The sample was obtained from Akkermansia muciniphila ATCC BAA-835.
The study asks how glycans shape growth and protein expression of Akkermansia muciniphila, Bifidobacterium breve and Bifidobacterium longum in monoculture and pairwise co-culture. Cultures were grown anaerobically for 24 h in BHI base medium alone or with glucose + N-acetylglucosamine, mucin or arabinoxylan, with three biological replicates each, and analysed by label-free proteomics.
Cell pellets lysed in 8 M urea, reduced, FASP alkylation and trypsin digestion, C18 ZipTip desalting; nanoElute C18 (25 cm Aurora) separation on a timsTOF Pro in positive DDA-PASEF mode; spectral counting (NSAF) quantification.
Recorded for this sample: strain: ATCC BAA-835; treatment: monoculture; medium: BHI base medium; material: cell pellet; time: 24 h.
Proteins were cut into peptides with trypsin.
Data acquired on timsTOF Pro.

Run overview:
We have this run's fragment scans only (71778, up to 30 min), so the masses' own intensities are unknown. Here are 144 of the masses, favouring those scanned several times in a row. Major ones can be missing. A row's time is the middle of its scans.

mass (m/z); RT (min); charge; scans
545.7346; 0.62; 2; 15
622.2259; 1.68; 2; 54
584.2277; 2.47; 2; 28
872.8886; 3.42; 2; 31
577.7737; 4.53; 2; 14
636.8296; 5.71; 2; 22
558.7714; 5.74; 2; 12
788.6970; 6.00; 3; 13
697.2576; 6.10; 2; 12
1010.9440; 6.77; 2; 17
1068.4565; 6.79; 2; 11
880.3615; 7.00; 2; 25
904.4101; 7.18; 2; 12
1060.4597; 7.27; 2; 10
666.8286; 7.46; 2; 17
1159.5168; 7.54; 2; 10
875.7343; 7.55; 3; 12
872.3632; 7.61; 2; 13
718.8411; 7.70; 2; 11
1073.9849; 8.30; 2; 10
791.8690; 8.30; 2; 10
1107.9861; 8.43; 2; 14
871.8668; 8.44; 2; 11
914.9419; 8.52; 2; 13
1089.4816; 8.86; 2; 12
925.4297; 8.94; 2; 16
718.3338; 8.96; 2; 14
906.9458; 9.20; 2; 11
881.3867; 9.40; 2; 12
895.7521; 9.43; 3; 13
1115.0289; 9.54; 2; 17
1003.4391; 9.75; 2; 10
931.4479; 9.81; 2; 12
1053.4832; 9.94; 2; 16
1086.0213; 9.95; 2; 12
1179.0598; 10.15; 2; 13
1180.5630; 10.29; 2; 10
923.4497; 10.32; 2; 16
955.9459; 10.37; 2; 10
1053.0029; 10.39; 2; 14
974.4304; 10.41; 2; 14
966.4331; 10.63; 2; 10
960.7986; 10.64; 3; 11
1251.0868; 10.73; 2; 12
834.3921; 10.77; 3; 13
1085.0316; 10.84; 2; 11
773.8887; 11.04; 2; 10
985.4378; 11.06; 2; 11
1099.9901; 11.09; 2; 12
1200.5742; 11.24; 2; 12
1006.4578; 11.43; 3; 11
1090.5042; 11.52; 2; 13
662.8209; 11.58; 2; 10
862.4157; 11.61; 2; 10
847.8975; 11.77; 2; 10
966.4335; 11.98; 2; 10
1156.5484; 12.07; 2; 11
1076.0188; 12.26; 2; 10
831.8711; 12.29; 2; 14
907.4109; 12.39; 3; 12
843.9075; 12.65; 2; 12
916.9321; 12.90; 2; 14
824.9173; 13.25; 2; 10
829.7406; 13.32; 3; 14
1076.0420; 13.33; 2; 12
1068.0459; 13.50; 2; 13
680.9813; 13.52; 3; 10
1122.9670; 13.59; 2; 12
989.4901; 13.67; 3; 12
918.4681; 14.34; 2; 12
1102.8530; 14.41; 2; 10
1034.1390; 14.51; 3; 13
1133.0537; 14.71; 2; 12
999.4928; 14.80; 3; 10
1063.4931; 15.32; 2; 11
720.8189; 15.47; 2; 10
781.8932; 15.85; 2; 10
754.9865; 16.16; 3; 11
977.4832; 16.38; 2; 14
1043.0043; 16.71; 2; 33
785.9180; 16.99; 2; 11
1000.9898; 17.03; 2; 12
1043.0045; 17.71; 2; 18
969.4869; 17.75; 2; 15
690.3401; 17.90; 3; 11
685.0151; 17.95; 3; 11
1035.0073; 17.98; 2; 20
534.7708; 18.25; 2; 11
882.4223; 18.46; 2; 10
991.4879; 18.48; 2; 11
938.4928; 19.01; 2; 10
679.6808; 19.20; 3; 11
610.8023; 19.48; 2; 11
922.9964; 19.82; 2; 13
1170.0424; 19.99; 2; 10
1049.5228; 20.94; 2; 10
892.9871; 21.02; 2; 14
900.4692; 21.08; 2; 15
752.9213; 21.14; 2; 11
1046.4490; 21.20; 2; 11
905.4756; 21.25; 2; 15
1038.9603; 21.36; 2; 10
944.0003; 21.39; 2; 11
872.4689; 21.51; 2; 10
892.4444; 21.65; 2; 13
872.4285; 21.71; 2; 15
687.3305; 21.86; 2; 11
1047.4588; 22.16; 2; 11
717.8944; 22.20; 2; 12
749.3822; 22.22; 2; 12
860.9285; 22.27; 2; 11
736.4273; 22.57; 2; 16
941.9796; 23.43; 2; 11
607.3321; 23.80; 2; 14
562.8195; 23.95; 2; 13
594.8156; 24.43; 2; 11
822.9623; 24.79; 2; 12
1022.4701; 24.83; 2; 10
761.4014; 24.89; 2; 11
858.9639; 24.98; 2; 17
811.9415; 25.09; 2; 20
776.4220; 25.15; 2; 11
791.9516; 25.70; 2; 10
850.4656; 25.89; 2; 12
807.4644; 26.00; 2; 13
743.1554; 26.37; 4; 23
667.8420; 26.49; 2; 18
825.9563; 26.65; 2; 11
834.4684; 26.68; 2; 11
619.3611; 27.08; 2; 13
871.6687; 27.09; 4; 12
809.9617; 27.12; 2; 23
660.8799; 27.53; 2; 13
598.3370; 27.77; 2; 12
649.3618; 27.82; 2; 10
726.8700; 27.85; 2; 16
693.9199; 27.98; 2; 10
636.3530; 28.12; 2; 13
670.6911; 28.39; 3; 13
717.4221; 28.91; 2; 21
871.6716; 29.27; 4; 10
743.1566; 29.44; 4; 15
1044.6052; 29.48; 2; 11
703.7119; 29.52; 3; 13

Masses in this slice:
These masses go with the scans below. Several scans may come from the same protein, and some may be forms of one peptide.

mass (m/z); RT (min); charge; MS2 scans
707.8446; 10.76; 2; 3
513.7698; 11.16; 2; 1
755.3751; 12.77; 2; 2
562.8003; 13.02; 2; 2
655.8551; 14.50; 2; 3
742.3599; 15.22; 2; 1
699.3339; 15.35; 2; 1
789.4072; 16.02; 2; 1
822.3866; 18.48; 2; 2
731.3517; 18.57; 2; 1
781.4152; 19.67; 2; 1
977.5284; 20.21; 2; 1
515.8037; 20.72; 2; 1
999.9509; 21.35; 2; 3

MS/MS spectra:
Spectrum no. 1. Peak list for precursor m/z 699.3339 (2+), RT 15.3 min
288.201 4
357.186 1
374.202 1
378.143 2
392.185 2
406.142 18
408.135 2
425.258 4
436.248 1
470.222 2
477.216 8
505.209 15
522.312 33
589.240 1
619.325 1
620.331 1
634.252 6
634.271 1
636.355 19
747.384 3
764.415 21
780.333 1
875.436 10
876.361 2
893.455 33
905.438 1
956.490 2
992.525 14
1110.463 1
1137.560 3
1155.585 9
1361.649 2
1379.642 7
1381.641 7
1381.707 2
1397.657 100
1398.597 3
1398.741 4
Best hit: C(+39.99)VYVEQNPHLR (favoured, 75%); or something unlisted (outside chance, 25%)
Source protein: Glycosyl transferase family 2 (Amuc_1892, B2UN95), if the peptide is right
Assignments:
288.201 4 y2
357.186 1 ?
374.202 1 ?
378.143 2 a3
392.185 2 ?
406.142 18 b3
408.135 2 ?
425.258 4 y3
436.248 1 ?
470.222 2 ?
477.216 8 a4
505.209 15 b4
522.312 33 y4
589.240 1 ?
619.325 1 y5-NH3
620.331 1 ?
634.252 6 b5
634.271 1 ?
636.355 19 y5
747.384 3 y6-NH3
764.415 21 y6
780.333 1 ?
875.436 10 y7-H2O
876.361 2 b7
893.455 33 y7
905.438 1 ?
956.490 2 ?
992.525 14 y8
1110.463 1 b9
1137.560 3 ?
1155.585 9 y9
1361.649 2 ?
1379.642 7 ?
1381.641 7 ?
1381.707 2 ?
1397.657 100 precursor
1398.597 3 ?
1398.741 4 ?

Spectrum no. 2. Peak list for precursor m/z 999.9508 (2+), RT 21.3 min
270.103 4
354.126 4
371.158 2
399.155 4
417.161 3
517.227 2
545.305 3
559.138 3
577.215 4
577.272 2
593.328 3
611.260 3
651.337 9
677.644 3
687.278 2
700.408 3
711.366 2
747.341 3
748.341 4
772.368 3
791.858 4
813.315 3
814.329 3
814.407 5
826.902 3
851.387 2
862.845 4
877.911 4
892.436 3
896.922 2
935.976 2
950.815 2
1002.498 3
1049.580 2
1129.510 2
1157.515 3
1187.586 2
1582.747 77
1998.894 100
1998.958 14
Best hit: ESAEPPDSGPAFYIDTFR (probable, 90%)
Source protein: Chorismate binding-like protein (Amuc_1871, B2UN74)
Assignments:
270.103 4 b3-H2O
354.126 4 ?
371.158 2 ?
399.155 4 b4-H2O
417.161 3 b4
517.227 2 ?
545.305 3 ?
559.138 3 ?
577.215 4 ?
577.272 2 ?
593.328 3 ?
611.260 3 b6
651.337 9 y5
677.644 3 ?
687.278 2 ?
700.408 3 ?
711.366 2 ?
747.341 3 ?
748.341 4 ?
772.368 3 ?
791.858 4 ?
813.315 3 b8
814.329 3 ?
814.407 5 y6
826.902 3 ?
851.387 2 ?
862.845 4 ?
877.911 4 ?
892.436 3 ?
896.922 2 ?
935.976 2 ?
950.815 2 ?
1002.498 3 ?
1049.580 2 ?
1129.510 2 ?
1157.515 3 ?
1187.586 2 ?
1582.747 77 y14
1998.894 100 precursor
1998.958 14 ?

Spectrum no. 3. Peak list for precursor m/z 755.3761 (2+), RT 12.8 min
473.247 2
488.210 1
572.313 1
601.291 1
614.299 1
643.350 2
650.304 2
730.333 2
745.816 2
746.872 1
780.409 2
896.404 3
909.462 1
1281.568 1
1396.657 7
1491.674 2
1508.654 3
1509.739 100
Best hit: LPQDFEHAVNSPR (secure, 99%)
Source protein: Glycosyl transferase family 2 (Amuc_1892, B2UN95)
Assignments:
473.247 2 y4
488.210 1 ?
572.313 1 y5
601.291 1 b5
614.299 1 ?
643.350 2 y6
650.304 2 y11²⁺
730.333 2 b6
745.816 2 ?
746.872 1 ?
780.409 2 y7
896.404 3 ?
909.462 1 y8
1281.568 1 ?
1396.657 7 y12
1491.674 2 ?
1508.654 3 ?
1509.739 100 precursor

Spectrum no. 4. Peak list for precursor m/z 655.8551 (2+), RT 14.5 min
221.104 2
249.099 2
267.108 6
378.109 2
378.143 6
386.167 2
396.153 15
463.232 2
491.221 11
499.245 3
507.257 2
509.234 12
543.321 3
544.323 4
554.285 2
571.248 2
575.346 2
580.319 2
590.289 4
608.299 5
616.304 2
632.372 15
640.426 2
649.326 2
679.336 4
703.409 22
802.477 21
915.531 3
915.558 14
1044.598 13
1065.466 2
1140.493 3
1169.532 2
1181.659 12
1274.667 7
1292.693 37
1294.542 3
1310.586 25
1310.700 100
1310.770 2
Best hit: EHEIVAGSILSR (secure, 99%)
Source protein: Chorismate binding-like protein (Amuc_1871, B2UN74)
Assignments:
221.104 2 ?
249.099 2 b2-H2O
267.108 6 b2
378.109 2 ?
378.143 6 b3-H2O
386.167 2 ?
396.153 15 b3
463.232 2 ?
491.221 11 b4-H2O
499.245 3 ?
507.257 2 ?
509.234 12 b4
543.321 3 ?
544.323 4 ?
554.285 2 ?
571.248 2 ?
575.346 2 y5
580.319 2 ?
590.289 4 b5-H2O
608.299 5 b5
616.304 2 ?
632.372 15 y6
640.426 2 ?
649.326 2 ?
679.336 4 b6
703.409 22 y7
802.477 21 y8
915.531 3 ?
915.558 14 y9
1044.598 13 y10
1065.466 2 ?
1140.493 3 ?
1169.532 2 ?
1181.659 12 y11
1274.667 7 ?
1292.693 37 ?
1294.542 3 ?
1310.586 25 ?
1310.700 100 precursor
1310.770 2 ?

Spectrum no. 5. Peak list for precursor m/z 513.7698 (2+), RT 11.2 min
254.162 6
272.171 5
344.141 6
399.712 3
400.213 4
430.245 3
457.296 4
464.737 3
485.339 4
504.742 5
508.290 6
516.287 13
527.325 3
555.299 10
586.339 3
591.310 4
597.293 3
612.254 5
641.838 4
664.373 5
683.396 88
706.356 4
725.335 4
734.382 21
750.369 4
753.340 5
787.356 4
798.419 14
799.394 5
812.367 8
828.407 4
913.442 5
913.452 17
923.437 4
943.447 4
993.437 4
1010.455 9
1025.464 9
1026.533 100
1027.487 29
Best hit: LDDPRPWK (secure, 99%)
Source protein: Chorismate binding-like protein (Amuc_1871, B2UN74)
Assignments:
254.162 6 ?
272.171 5 ?
344.141 6 b3
399.712 3 y6²⁺
400.213 4 ?
430.245 3 y3
457.296 4 ?
464.737 3 ?
485.339 4 ?
504.742 5 ?
508.290 6 ?
516.287 13 ?
527.325 3 ?
555.299 10 ?
586.339 3 y4
591.310 4 ?
597.293 3 b5
612.254 5 ?
641.838 4 ?
664.373 5 ?
683.396 88 y5
706.356 4 ?
725.335 4 ?
734.382 21 ?
750.369 4 ?
753.340 5 ?
787.356 4 ?
798.419 14 y6
799.394 5 ?
812.367 8 ?
828.407 4 ?
913.442 5 ?
913.452 17 y7
923.437 4 ?
943.447 4 ?
993.437 4 ?
1010.455 9 ?
1025.464 9 ?
1026.533 100 precursor
1027.487 29 ?

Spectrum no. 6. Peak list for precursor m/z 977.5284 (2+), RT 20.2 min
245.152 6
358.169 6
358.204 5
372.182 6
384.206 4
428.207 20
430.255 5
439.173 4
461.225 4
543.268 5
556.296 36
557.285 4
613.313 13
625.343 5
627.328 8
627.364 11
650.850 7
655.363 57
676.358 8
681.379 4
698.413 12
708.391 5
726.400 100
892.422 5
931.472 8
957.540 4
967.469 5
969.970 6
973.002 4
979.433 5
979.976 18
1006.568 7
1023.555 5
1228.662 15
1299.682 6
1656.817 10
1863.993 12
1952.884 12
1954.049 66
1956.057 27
Best hit: ALLEEVAPSISPATVETAR (probable, 90%)
Source protein: Tetratricopeptide TPR_2 repeat protein (Amuc_2168, B2UPU7)
Assignments:
245.152 6 ?
358.169 6 ?
358.204 5 ?
372.182 6 ?
384.206 4 ?
428.207 20 ?
430.255 5 ?
439.173 4 ?
461.225 4 ?
543.268 5 ?
556.296 36 b5
557.285 4 ?
613.313 13 ?
625.343 5 ?
627.328 8 ?
627.364 11 a6
650.850 7 ?
655.363 57 b6
676.358 8 y6
681.379 4 ?
698.413 12 ?
708.391 5 b7-H2O
726.400 100 b7
892.422 5 ?
931.472 8 y9
957.540 4 ?
967.469 5 ?
969.970 6 ?
973.002 4 ?
979.433 5 ?
979.976 18 ?
1006.568 7 ?
1023.555 5 b10
1228.662 15 y12
1299.682 6 y13
1656.817 10 y16
1863.993 12 ?
1952.884 12 ?
1954.049 66 precursor
1956.057 27 ?

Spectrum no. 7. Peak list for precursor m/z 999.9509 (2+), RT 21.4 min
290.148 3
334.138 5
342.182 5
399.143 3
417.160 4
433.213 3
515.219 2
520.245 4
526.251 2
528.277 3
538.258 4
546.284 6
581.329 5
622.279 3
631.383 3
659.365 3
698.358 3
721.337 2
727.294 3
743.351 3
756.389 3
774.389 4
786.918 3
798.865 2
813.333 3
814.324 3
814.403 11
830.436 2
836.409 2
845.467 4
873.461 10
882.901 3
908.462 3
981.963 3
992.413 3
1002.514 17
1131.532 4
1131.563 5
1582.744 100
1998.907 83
The same precursor as scan 2 and at about the same time. Recurring here: scan 2's b4, b8, y6 and y14.
Best hit: ESAEPPDSGPAFYIDTFR (probable, 90%)
Source protein: Chorismate binding-like protein (Amuc_1871, B2UN74)
Assignments:
290.148 3 ?
334.138 5 ?
342.182 5 ?
399.143 3 b4-H2O
417.160 4 b4
433.213 3 ?
515.219 2 ?
520.245 4 y4-H2O
526.251 2 ?
528.277 3 ?
538.258 4 y4
546.284 6 ?
581.329 5 ?
622.279 3 ?
631.383 3 ?
659.365 3 ?
698.358 3 ?
721.337 2 ?
727.294 3 ?
743.351 3 y13²⁺
756.389 3 ?
774.389 4 ?
786.918 3 ?
798.865 2 ?
813.333 3 b8
814.324 3 ?
814.403 11 y6
830.436 2 ?
836.409 2 ?
845.467 4 ?
873.461 10 ?
882.901 3 y16-H2O²⁺
908.462 3 ?
981.963 3 ?
992.413 3 ?
1002.514 17 ?
1131.532 4 ?
1131.563 5 ?
1582.744 100 y14
1998.907 83 precursor

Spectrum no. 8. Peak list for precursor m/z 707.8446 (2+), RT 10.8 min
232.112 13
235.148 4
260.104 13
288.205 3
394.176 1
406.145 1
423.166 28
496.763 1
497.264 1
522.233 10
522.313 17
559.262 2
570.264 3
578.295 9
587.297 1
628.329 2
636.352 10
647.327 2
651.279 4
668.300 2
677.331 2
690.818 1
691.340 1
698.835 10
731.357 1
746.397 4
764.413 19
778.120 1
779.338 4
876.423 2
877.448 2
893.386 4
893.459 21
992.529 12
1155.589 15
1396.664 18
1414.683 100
Best hit: C(+57.02)VYVEQNPHLR (secure, 99%)
Source protein: Glycosyl transferase family 2 (Amuc_1892, B2UN95)
Assignments:
232.112 13 a2
235.148 4 ?
260.104 13 b2
288.205 3 y2
394.176 1 ?
406.145 1 ?
423.166 28 b3
496.763 1 y8²⁺
497.264 1 y8²⁺ M+1
522.233 10 b4
522.313 17 y4
559.262 2 ?
570.264 3 ?
578.295 9 y9²⁺
587.297 1 ?
628.329 2 ?
636.352 10 y5
647.327 2 ?
651.279 4 b5
668.300 2 ?
677.331 2 ?
690.818 1 ?
691.340 1 ?
698.835 10 precursor-H2O²⁺
731.357 1 ?
746.397 4 ?
764.413 19 y6
778.120 1 ?
779.338 4 b6
876.423 2 y7-NH3
877.448 2 ?
893.386 4 b7
893.459 21 y7
992.529 12 y8
1155.589 15 y9
1396.664 18 ?
1414.683 100 precursor

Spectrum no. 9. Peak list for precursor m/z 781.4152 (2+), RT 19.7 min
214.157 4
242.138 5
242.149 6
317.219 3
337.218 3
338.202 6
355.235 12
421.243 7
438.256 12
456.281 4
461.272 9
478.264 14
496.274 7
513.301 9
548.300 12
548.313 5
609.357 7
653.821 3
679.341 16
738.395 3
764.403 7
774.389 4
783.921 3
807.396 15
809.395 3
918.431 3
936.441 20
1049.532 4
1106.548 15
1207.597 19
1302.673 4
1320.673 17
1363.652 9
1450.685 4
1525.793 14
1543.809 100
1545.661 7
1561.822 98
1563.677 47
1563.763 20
Best hit: QILTGLEQMSGSIGK (secure, 99%)
Source protein: Glycosyl transferase family 2 (Amuc_1892, B2UN95)
Assignments:
214.157 4 a2
242.138 5 ?
242.149 6 b2
317.219 3 y3
337.218 3 b3-H2O
338.202 6 b3-NH3
355.235 12 b3
421.243 7 ?
438.256 12 ?
456.281 4 b4
461.272 9 y5
478.264 14 ?
496.274 7 b5-NH3
513.301 9 b5
548.300 12 y6
548.313 5 ?
609.357 7 b6-NH3
653.821 3 ?
679.341 16 y7
738.395 3 b7-NH3
764.403 7 ?
774.389 4 ?
783.921 3 ?
807.396 15 y8
809.395 3 ?
918.431 3 y9-H2O
936.441 20 y9
1049.532 4 y10
1106.548 15 y11
1207.597 19 y12
1302.673 4 y13-H2O
1320.673 17 y13
1363.652 9 ?
1450.685 4 ?
1525.793 14 ?
1543.809 100 ?
1545.661 7 ?
1561.822 98 precursor
1563.677 47 ?
1563.763 20 ?

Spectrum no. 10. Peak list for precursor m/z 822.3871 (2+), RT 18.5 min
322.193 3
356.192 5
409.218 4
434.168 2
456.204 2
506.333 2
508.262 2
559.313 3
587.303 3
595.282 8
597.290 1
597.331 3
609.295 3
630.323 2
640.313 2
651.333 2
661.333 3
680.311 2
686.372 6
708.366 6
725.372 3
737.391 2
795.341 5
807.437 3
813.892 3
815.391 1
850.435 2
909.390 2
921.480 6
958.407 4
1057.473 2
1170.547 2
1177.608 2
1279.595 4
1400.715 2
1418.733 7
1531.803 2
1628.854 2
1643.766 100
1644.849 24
Best hit: unidentified

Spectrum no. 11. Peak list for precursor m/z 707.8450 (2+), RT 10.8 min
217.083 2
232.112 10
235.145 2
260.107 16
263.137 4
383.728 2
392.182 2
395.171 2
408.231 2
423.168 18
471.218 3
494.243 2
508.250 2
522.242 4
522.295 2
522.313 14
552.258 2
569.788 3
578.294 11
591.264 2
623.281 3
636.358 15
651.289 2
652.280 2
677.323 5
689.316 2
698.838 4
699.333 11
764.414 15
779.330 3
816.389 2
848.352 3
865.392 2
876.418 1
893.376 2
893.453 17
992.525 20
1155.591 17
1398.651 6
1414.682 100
The same precursor as scan 8 and at about the same time. The peaks in common include scan 8's b7, y4, y5, y6, y7, y8, y9 and y9²⁺.
Best hit: C(+57.02)VYVEQNPHLR (secure, 99%)
Source protein: Glycosyl transferase family 2 (Amuc_1892, B2UN95)
Assignments:
217.083 2 ?
232.112 10 a2
235.145 2 internal VY-CO
260.107 16 b2
263.137 4 internal VY
383.728 2 ?
392.182 2 internal YVE
395.171 2 a3
408.231 2 y3-NH3
423.168 18 b3
471.218 3 internal VEQN
494.243 2 a4
508.250 2 ?
522.242 4 b4
522.295 2 ?
522.313 14 y4
552.258 2 ?
569.788 3 y9-NH3²⁺
578.294 11 y9²⁺
591.264 2 ?
623.281 3 a5
636.358 15 y5
651.289 2 b5
652.280 2 ?
677.323 5 ?
689.316 2 ?
698.838 4 precursor-H2O²⁺
699.333 11 precursor-NH3²⁺
764.414 15 y6
779.330 3 b6
816.389 2 ?
848.352 3 ?
865.392 2 ?
876.418 1 y7-NH3
893.376 2 b7
893.453 17 y7
992.525 20 y8
1155.591 17 y9
1398.651 6 ?
1414.682 100 precursor

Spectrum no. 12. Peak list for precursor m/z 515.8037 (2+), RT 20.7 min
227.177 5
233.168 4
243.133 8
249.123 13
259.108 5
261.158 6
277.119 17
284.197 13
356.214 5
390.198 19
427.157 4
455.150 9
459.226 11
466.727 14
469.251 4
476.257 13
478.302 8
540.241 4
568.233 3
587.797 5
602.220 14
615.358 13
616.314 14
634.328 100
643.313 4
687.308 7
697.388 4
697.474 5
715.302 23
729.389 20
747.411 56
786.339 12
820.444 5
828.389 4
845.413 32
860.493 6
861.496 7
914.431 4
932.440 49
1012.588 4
Best hit: GLLLGTGPFR (probable, 90%)
Source protein: Chorismate binding-like protein (Amuc_1871, B2UN74)
Assignments:
227.177 5 ?
233.168 4 ?
243.133 8 ?
249.123 13 ?
259.108 5 ?
261.158 6 ?
277.119 17 ?
284.197 13 b3
356.214 5 ?
390.198 19 ?
427.157 4 ?
455.150 9 ?
459.226 11 y4-NH3
466.727 14 ?
469.251 4 ?
476.257 13 y4
478.302 8 ?
540.241 4 ?
568.233 3 ?
587.797 5 ?
602.220 14 ?
615.358 13 ?
616.314 14 y6-H2O
634.328 100 y6
643.313 4 ?
687.308 7 ?
697.388 4 ?
697.474 5 ?
715.302 23 ?
729.389 20 ?
747.411 56 y7
786.339 12 ?
820.444 5 ?
828.389 4 ?
845.413 32 ?
860.493 6 y8
861.496 7 y8 M+1
914.431 4 ?
932.440 49 ?
1012.588 4 ?
Probable co-eluting peptide: ILEFISDDHFLAK, charge 3, m/z 516.61; its peaks: b3 356.21, y4 478.30, y5 615.36, y7 845.41, y8 932.44

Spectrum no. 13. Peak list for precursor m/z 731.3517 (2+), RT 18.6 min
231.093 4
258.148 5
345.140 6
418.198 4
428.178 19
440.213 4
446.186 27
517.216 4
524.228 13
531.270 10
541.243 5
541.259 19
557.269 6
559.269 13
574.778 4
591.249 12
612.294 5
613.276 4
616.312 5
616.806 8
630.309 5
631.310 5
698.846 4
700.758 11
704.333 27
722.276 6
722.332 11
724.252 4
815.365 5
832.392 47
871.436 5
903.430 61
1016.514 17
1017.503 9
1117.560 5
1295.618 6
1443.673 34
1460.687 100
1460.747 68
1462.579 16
Best hit: TENTLAQLDDWR (secure, 99%)
Source protein: Chorismate binding-like protein (Amuc_1871, B2UN74)
Assignments:
231.093 4 b2
258.148 5 ?
345.140 6 b3
418.198 4 ?
428.178 19 b4-H2O
440.213 4 ?
446.186 27 b4
517.216 4 ?
524.228 13 ?
531.270 10 ?
541.243 5 ?
541.259 19 b5-H2O
557.269 6 ?
559.269 13 b5
574.778 4 ?
591.249 12 y4
612.294 5 b6-H2O
613.276 4 b6-NH3
616.312 5 y10²⁺
616.806 8 ?
630.309 5 b6
631.310 5 ?
698.846 4 ?
700.758 11 ?
704.333 27 y5
722.276 6 ?
722.332 11 ?
724.252 4 ?
815.365 5 y6-NH3
832.392 47 y6
871.436 5 b8
903.430 61 y7
1016.514 17 y8
1017.503 9 ?
1117.560 5 y9
1295.618 6 ?
1443.673 34 ?
1460.687 100 ?
1460.747 68 ?
1462.579 16 ?

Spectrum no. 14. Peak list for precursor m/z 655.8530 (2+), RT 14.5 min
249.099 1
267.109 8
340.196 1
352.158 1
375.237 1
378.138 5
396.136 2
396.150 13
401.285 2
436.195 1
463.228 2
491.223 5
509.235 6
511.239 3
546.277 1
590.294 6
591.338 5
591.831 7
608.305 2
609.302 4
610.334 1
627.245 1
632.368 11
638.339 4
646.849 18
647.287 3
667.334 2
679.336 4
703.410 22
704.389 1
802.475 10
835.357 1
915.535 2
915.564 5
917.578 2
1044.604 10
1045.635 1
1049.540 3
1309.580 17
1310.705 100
Same precursor as scan 4 and at about the same time. The peaks in common include that scan's b4, b5, b6, y6, y7, y8, y9 and y10.
Best hit: EHEIVAGSILSR (secure, 99%)
Source protein: Chorismate binding-like protein (Amuc_1871, B2UN74)
Assignments:
249.099 1 b2-H2O
267.109 8 b2
340.196 1 ?
352.158 1 ?
375.237 1 y3
378.138 5 b3-H2O
396.136 2 ?
396.150 13 b3
401.285 2 ?
436.195 1 ?
463.228 2 ?
491.223 5 b4-H2O
509.235 6 b4
511.239 3 ?
546.277 1 ?
590.294 6 b5-H2O
591.338 5 y11²⁺
591.831 7 ?
608.305 2 b5
609.302 4 ?
610.334 1 ?
627.245 1 ?
632.368 11 y6
638.339 4 ?
646.849 18 precursor-H2O²⁺
647.287 3 ?
667.334 2 ?
679.336 4 b6
703.410 22 y7
704.389 1 ?
802.475 10 y8
835.357 1 ?
915.535 2 ?
915.564 5 y9
917.578 2 ?
1044.604 10 y10
1045.635 1 ?
1049.540 3 ?
1309.580 17 ?
1310.705 100 precursor

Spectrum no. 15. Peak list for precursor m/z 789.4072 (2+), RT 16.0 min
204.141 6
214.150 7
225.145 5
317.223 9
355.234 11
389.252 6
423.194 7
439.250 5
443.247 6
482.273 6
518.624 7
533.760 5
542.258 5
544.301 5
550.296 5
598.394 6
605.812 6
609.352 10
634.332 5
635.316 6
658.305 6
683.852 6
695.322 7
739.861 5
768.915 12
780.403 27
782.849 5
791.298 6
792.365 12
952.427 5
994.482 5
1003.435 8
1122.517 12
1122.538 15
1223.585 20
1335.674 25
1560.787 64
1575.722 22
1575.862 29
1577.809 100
Compared with scan 9, the neutral mass is about 15.98 Da heavier. The peaks in common include scan 9's b3 and y3. Shifted by that mass: scan 9's y7 to 695.32, y9 to 952.43, y11 to 1122.54, y12 to 1223.59.
Best hit: QILTGLEQM(+15.99)SGSIGK (probable, 90%)
Source protein: Glycosyl transferase family 2 (Amuc_1892, B2UN95)
Assignments:
204.141 6 ?
214.150 7 a2
225.145 5 ?
317.223 9 y3
355.234 11 b3
389.252 6 ?
423.194 7 ?
439.250 5 b4-NH3
443.247 6 ?
482.273 6 ?
518.624 7 ?
533.760 5 ?
542.258 5 ?
544.301 5 ?
550.296 5 ?
598.394 6 ?
605.812 6 ?
609.352 10 b6-NH3
634.332 5 ?
635.316 6 ?
658.305 6 ?
683.852 6 ?
695.322 7 y7
739.861 5 ?
768.915 12 ?
780.403 27 precursor-H2O²⁺
782.849 5 ?
791.298 6 ?
792.365 12 ?
952.427 5 y9
994.482 5 ?
1003.435 8 ?
1122.517 12 ?
1122.538 15 y11
1223.585 20 y12
1335.674 25 ?
1560.787 64 ?
1575.722 22 ?
1575.862 29 ?
1577.809 100 precursor

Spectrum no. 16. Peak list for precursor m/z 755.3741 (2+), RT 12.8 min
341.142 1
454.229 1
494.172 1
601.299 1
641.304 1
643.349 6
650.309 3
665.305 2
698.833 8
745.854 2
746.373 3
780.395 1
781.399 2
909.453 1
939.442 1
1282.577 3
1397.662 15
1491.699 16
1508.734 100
The same precursor as scan 3 and at about the same time. Recurring here: scan 3's b5, y6, y8 and y11²⁺.
Best hit: LPQDFEHAVNSPR (probable, 90%)
Source protein: Glycosyl transferase family 2 (Amuc_1892, B2UN95)
Assignments:
341.142 1 ?
454.229 1 b4
494.172 1 ?
601.299 1 b5
641.304 1 y11-H2O²⁺
643.349 6 y6
650.309 3 y11²⁺
665.305 2 ?
698.833 8 y12²⁺
745.854 2 ?
746.373 3 precursor-H2O²⁺
780.395 1 ?
781.399 2 ?
909.453 1 y8
939.442 1 ?
1282.577 3 y11-NH3
1397.662 15 ?
1491.699 16 ?
1508.734 100 ?

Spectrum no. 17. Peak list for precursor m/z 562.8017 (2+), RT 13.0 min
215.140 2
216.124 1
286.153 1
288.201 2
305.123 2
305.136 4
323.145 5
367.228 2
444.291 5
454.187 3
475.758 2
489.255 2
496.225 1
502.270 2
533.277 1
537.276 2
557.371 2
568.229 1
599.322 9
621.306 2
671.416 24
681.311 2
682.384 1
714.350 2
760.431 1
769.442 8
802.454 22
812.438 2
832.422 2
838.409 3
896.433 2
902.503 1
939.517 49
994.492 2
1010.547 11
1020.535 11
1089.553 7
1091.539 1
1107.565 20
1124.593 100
Best hit: NAHMNIGVIR (secure, 99%)
Source protein: Glycosyl transferase family 2 (Amuc_1892, B2UN95)
Assignments:
215.140 2 ?
216.124 1 ?
286.153 1 ?
288.201 2 y2
305.123 2 ?
305.136 4 b3-H2O
323.145 5 b3
367.228 2 ?
444.291 5 y4
454.187 3 b4
475.758 2 ?
489.255 2 ?
496.225 1 ?
502.270 2 ?
533.277 1 ?
537.276 2 ?
557.371 2 y5
568.229 1 b5
599.322 9 ?
621.306 2 ?
671.416 24 y6
681.311 2 b6
682.384 1 ?
714.350 2 ?
760.431 1 ?
769.442 8 ?
802.454 22 y7
812.438 2 ?
832.422 2 ?
838.409 3 ?
896.433 2 ?
902.503 1 ?
939.517 49 y8
994.492 2 ?
1010.547 11 y9
1020.535 11 ?
1089.553 7 ?
1091.539 1 ?
1107.565 20 ?
1124.593 100 precursor

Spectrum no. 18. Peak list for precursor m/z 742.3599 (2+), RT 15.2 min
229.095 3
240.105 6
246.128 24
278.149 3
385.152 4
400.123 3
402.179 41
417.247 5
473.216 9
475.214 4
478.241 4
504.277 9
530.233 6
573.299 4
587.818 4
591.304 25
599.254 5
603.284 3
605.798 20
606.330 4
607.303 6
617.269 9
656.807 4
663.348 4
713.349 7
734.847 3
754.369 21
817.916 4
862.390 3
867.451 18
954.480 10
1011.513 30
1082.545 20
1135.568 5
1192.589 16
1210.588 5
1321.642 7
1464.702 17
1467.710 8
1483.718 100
Best hit: C(+57.02)LQAGSLYSSEIR (secure, 99%)
Source protein: Tetratricopeptide TPR_2 repeat protein (Amuc_2168, B2UPU7)
Assignments:
229.095 3 ?
240.105 6 ?
246.128 24 a2
278.149 3 ?
385.152 4 b3-NH3
400.123 3 ?
402.179 41 b3
417.247 5 y3
473.216 9 b4
475.214 4 ?
478.241 4 ?
504.277 9 y4
530.233 6 b5
573.299 4 y5-H2O
587.818 4 ?
591.304 25 y5
599.254 5 b6-H2O
603.284 3 ?
605.798 20 y11²⁺
606.330 4 ?
607.303 6 ?
617.269 9 b6
656.807 4 ?
663.348 4 ?
713.349 7 ?
734.847 3 ?
754.369 21 y6
817.916 4 ?
862.390 3 ?
867.451 18 y7
954.480 10 y8
1011.513 30 y9
1082.545 20 y10
1135.568 5 ?
1192.589 16 y11-H2O
1210.588 5 y11
1321.642 7 ?
1464.702 17 ?
1467.710 8 ?
1483.718 100 precursor

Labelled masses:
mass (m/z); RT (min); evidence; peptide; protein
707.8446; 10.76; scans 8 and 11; C(+57.02)VYVEQNPHLR; Glycosyl transferase family 2 (B2UN95)
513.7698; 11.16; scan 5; LDDPRPWK; Chorismate binding-like protein (B2UN74)
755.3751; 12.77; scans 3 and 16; LPQDFEHAVNSPR; Glycosyl transferase family 2 (B2UN95)
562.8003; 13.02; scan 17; NAHMNIGVIR; Glycosyl transferase family 2 (B2UN95)
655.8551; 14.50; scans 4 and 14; EHEIVAGSILSR; Chorismate binding-like protein (B2UN74)
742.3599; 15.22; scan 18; C(+57.02)LQAGSLYSSEIR; Tetratricopeptide TPR_2 repeat protein (B2UPU7)
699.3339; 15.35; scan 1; C(+39.99)VYVEQNPHLR (uncertain); Glycosyl transferase family 2 (B2UN95), if the peptide is right
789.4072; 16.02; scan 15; QILTGLEQM(+15.99)SGSIGK; Glycosyl transferase family 2 (B2UN95)
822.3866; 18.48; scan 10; unlabelled; -
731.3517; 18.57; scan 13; TENTLAQLDDWR; Chorismate binding-like protein (B2UN74)
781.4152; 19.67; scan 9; QILTGLEQMSGSIGK; Glycosyl transferase family 2 (B2UN95)
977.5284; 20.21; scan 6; ALLEEVAPSISPATVETAR; Tetratricopeptide TPR_2 repeat protein (B2UPU7)
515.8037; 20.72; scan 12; GLLLGTGPFR; Chorismate binding-like protein (B2UN74)
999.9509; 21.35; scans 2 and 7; ESAEPPDSGPAFYIDTFR; Chorismate binding-like protein (B2UN74)

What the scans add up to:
- Scans 2, 4, 5, 7, 12, 13 and 14: 5 peptides of Chorismate binding-like protein (Amuc_1871, B2UN74). These scans cover residues 18-53, 187-198 and 254-265 of its 337 residues.
- Scans 3, 8, 9, 11, 15, 16 and 17: 4 peptides of Glycosyl transferase family 2 (Amuc_1892, B2UN95). These scans cover residues 189-199, 234-261 and 264-273 of its 277 residues. Scan 1 may belong here too.
- Scans 6 and 18: 2 peptides of Tetratricopeptide TPR_2 repeat protein (Amuc_2168, B2UPU7). These scans cover residues 227-245 and 445-457 of its 537 residues.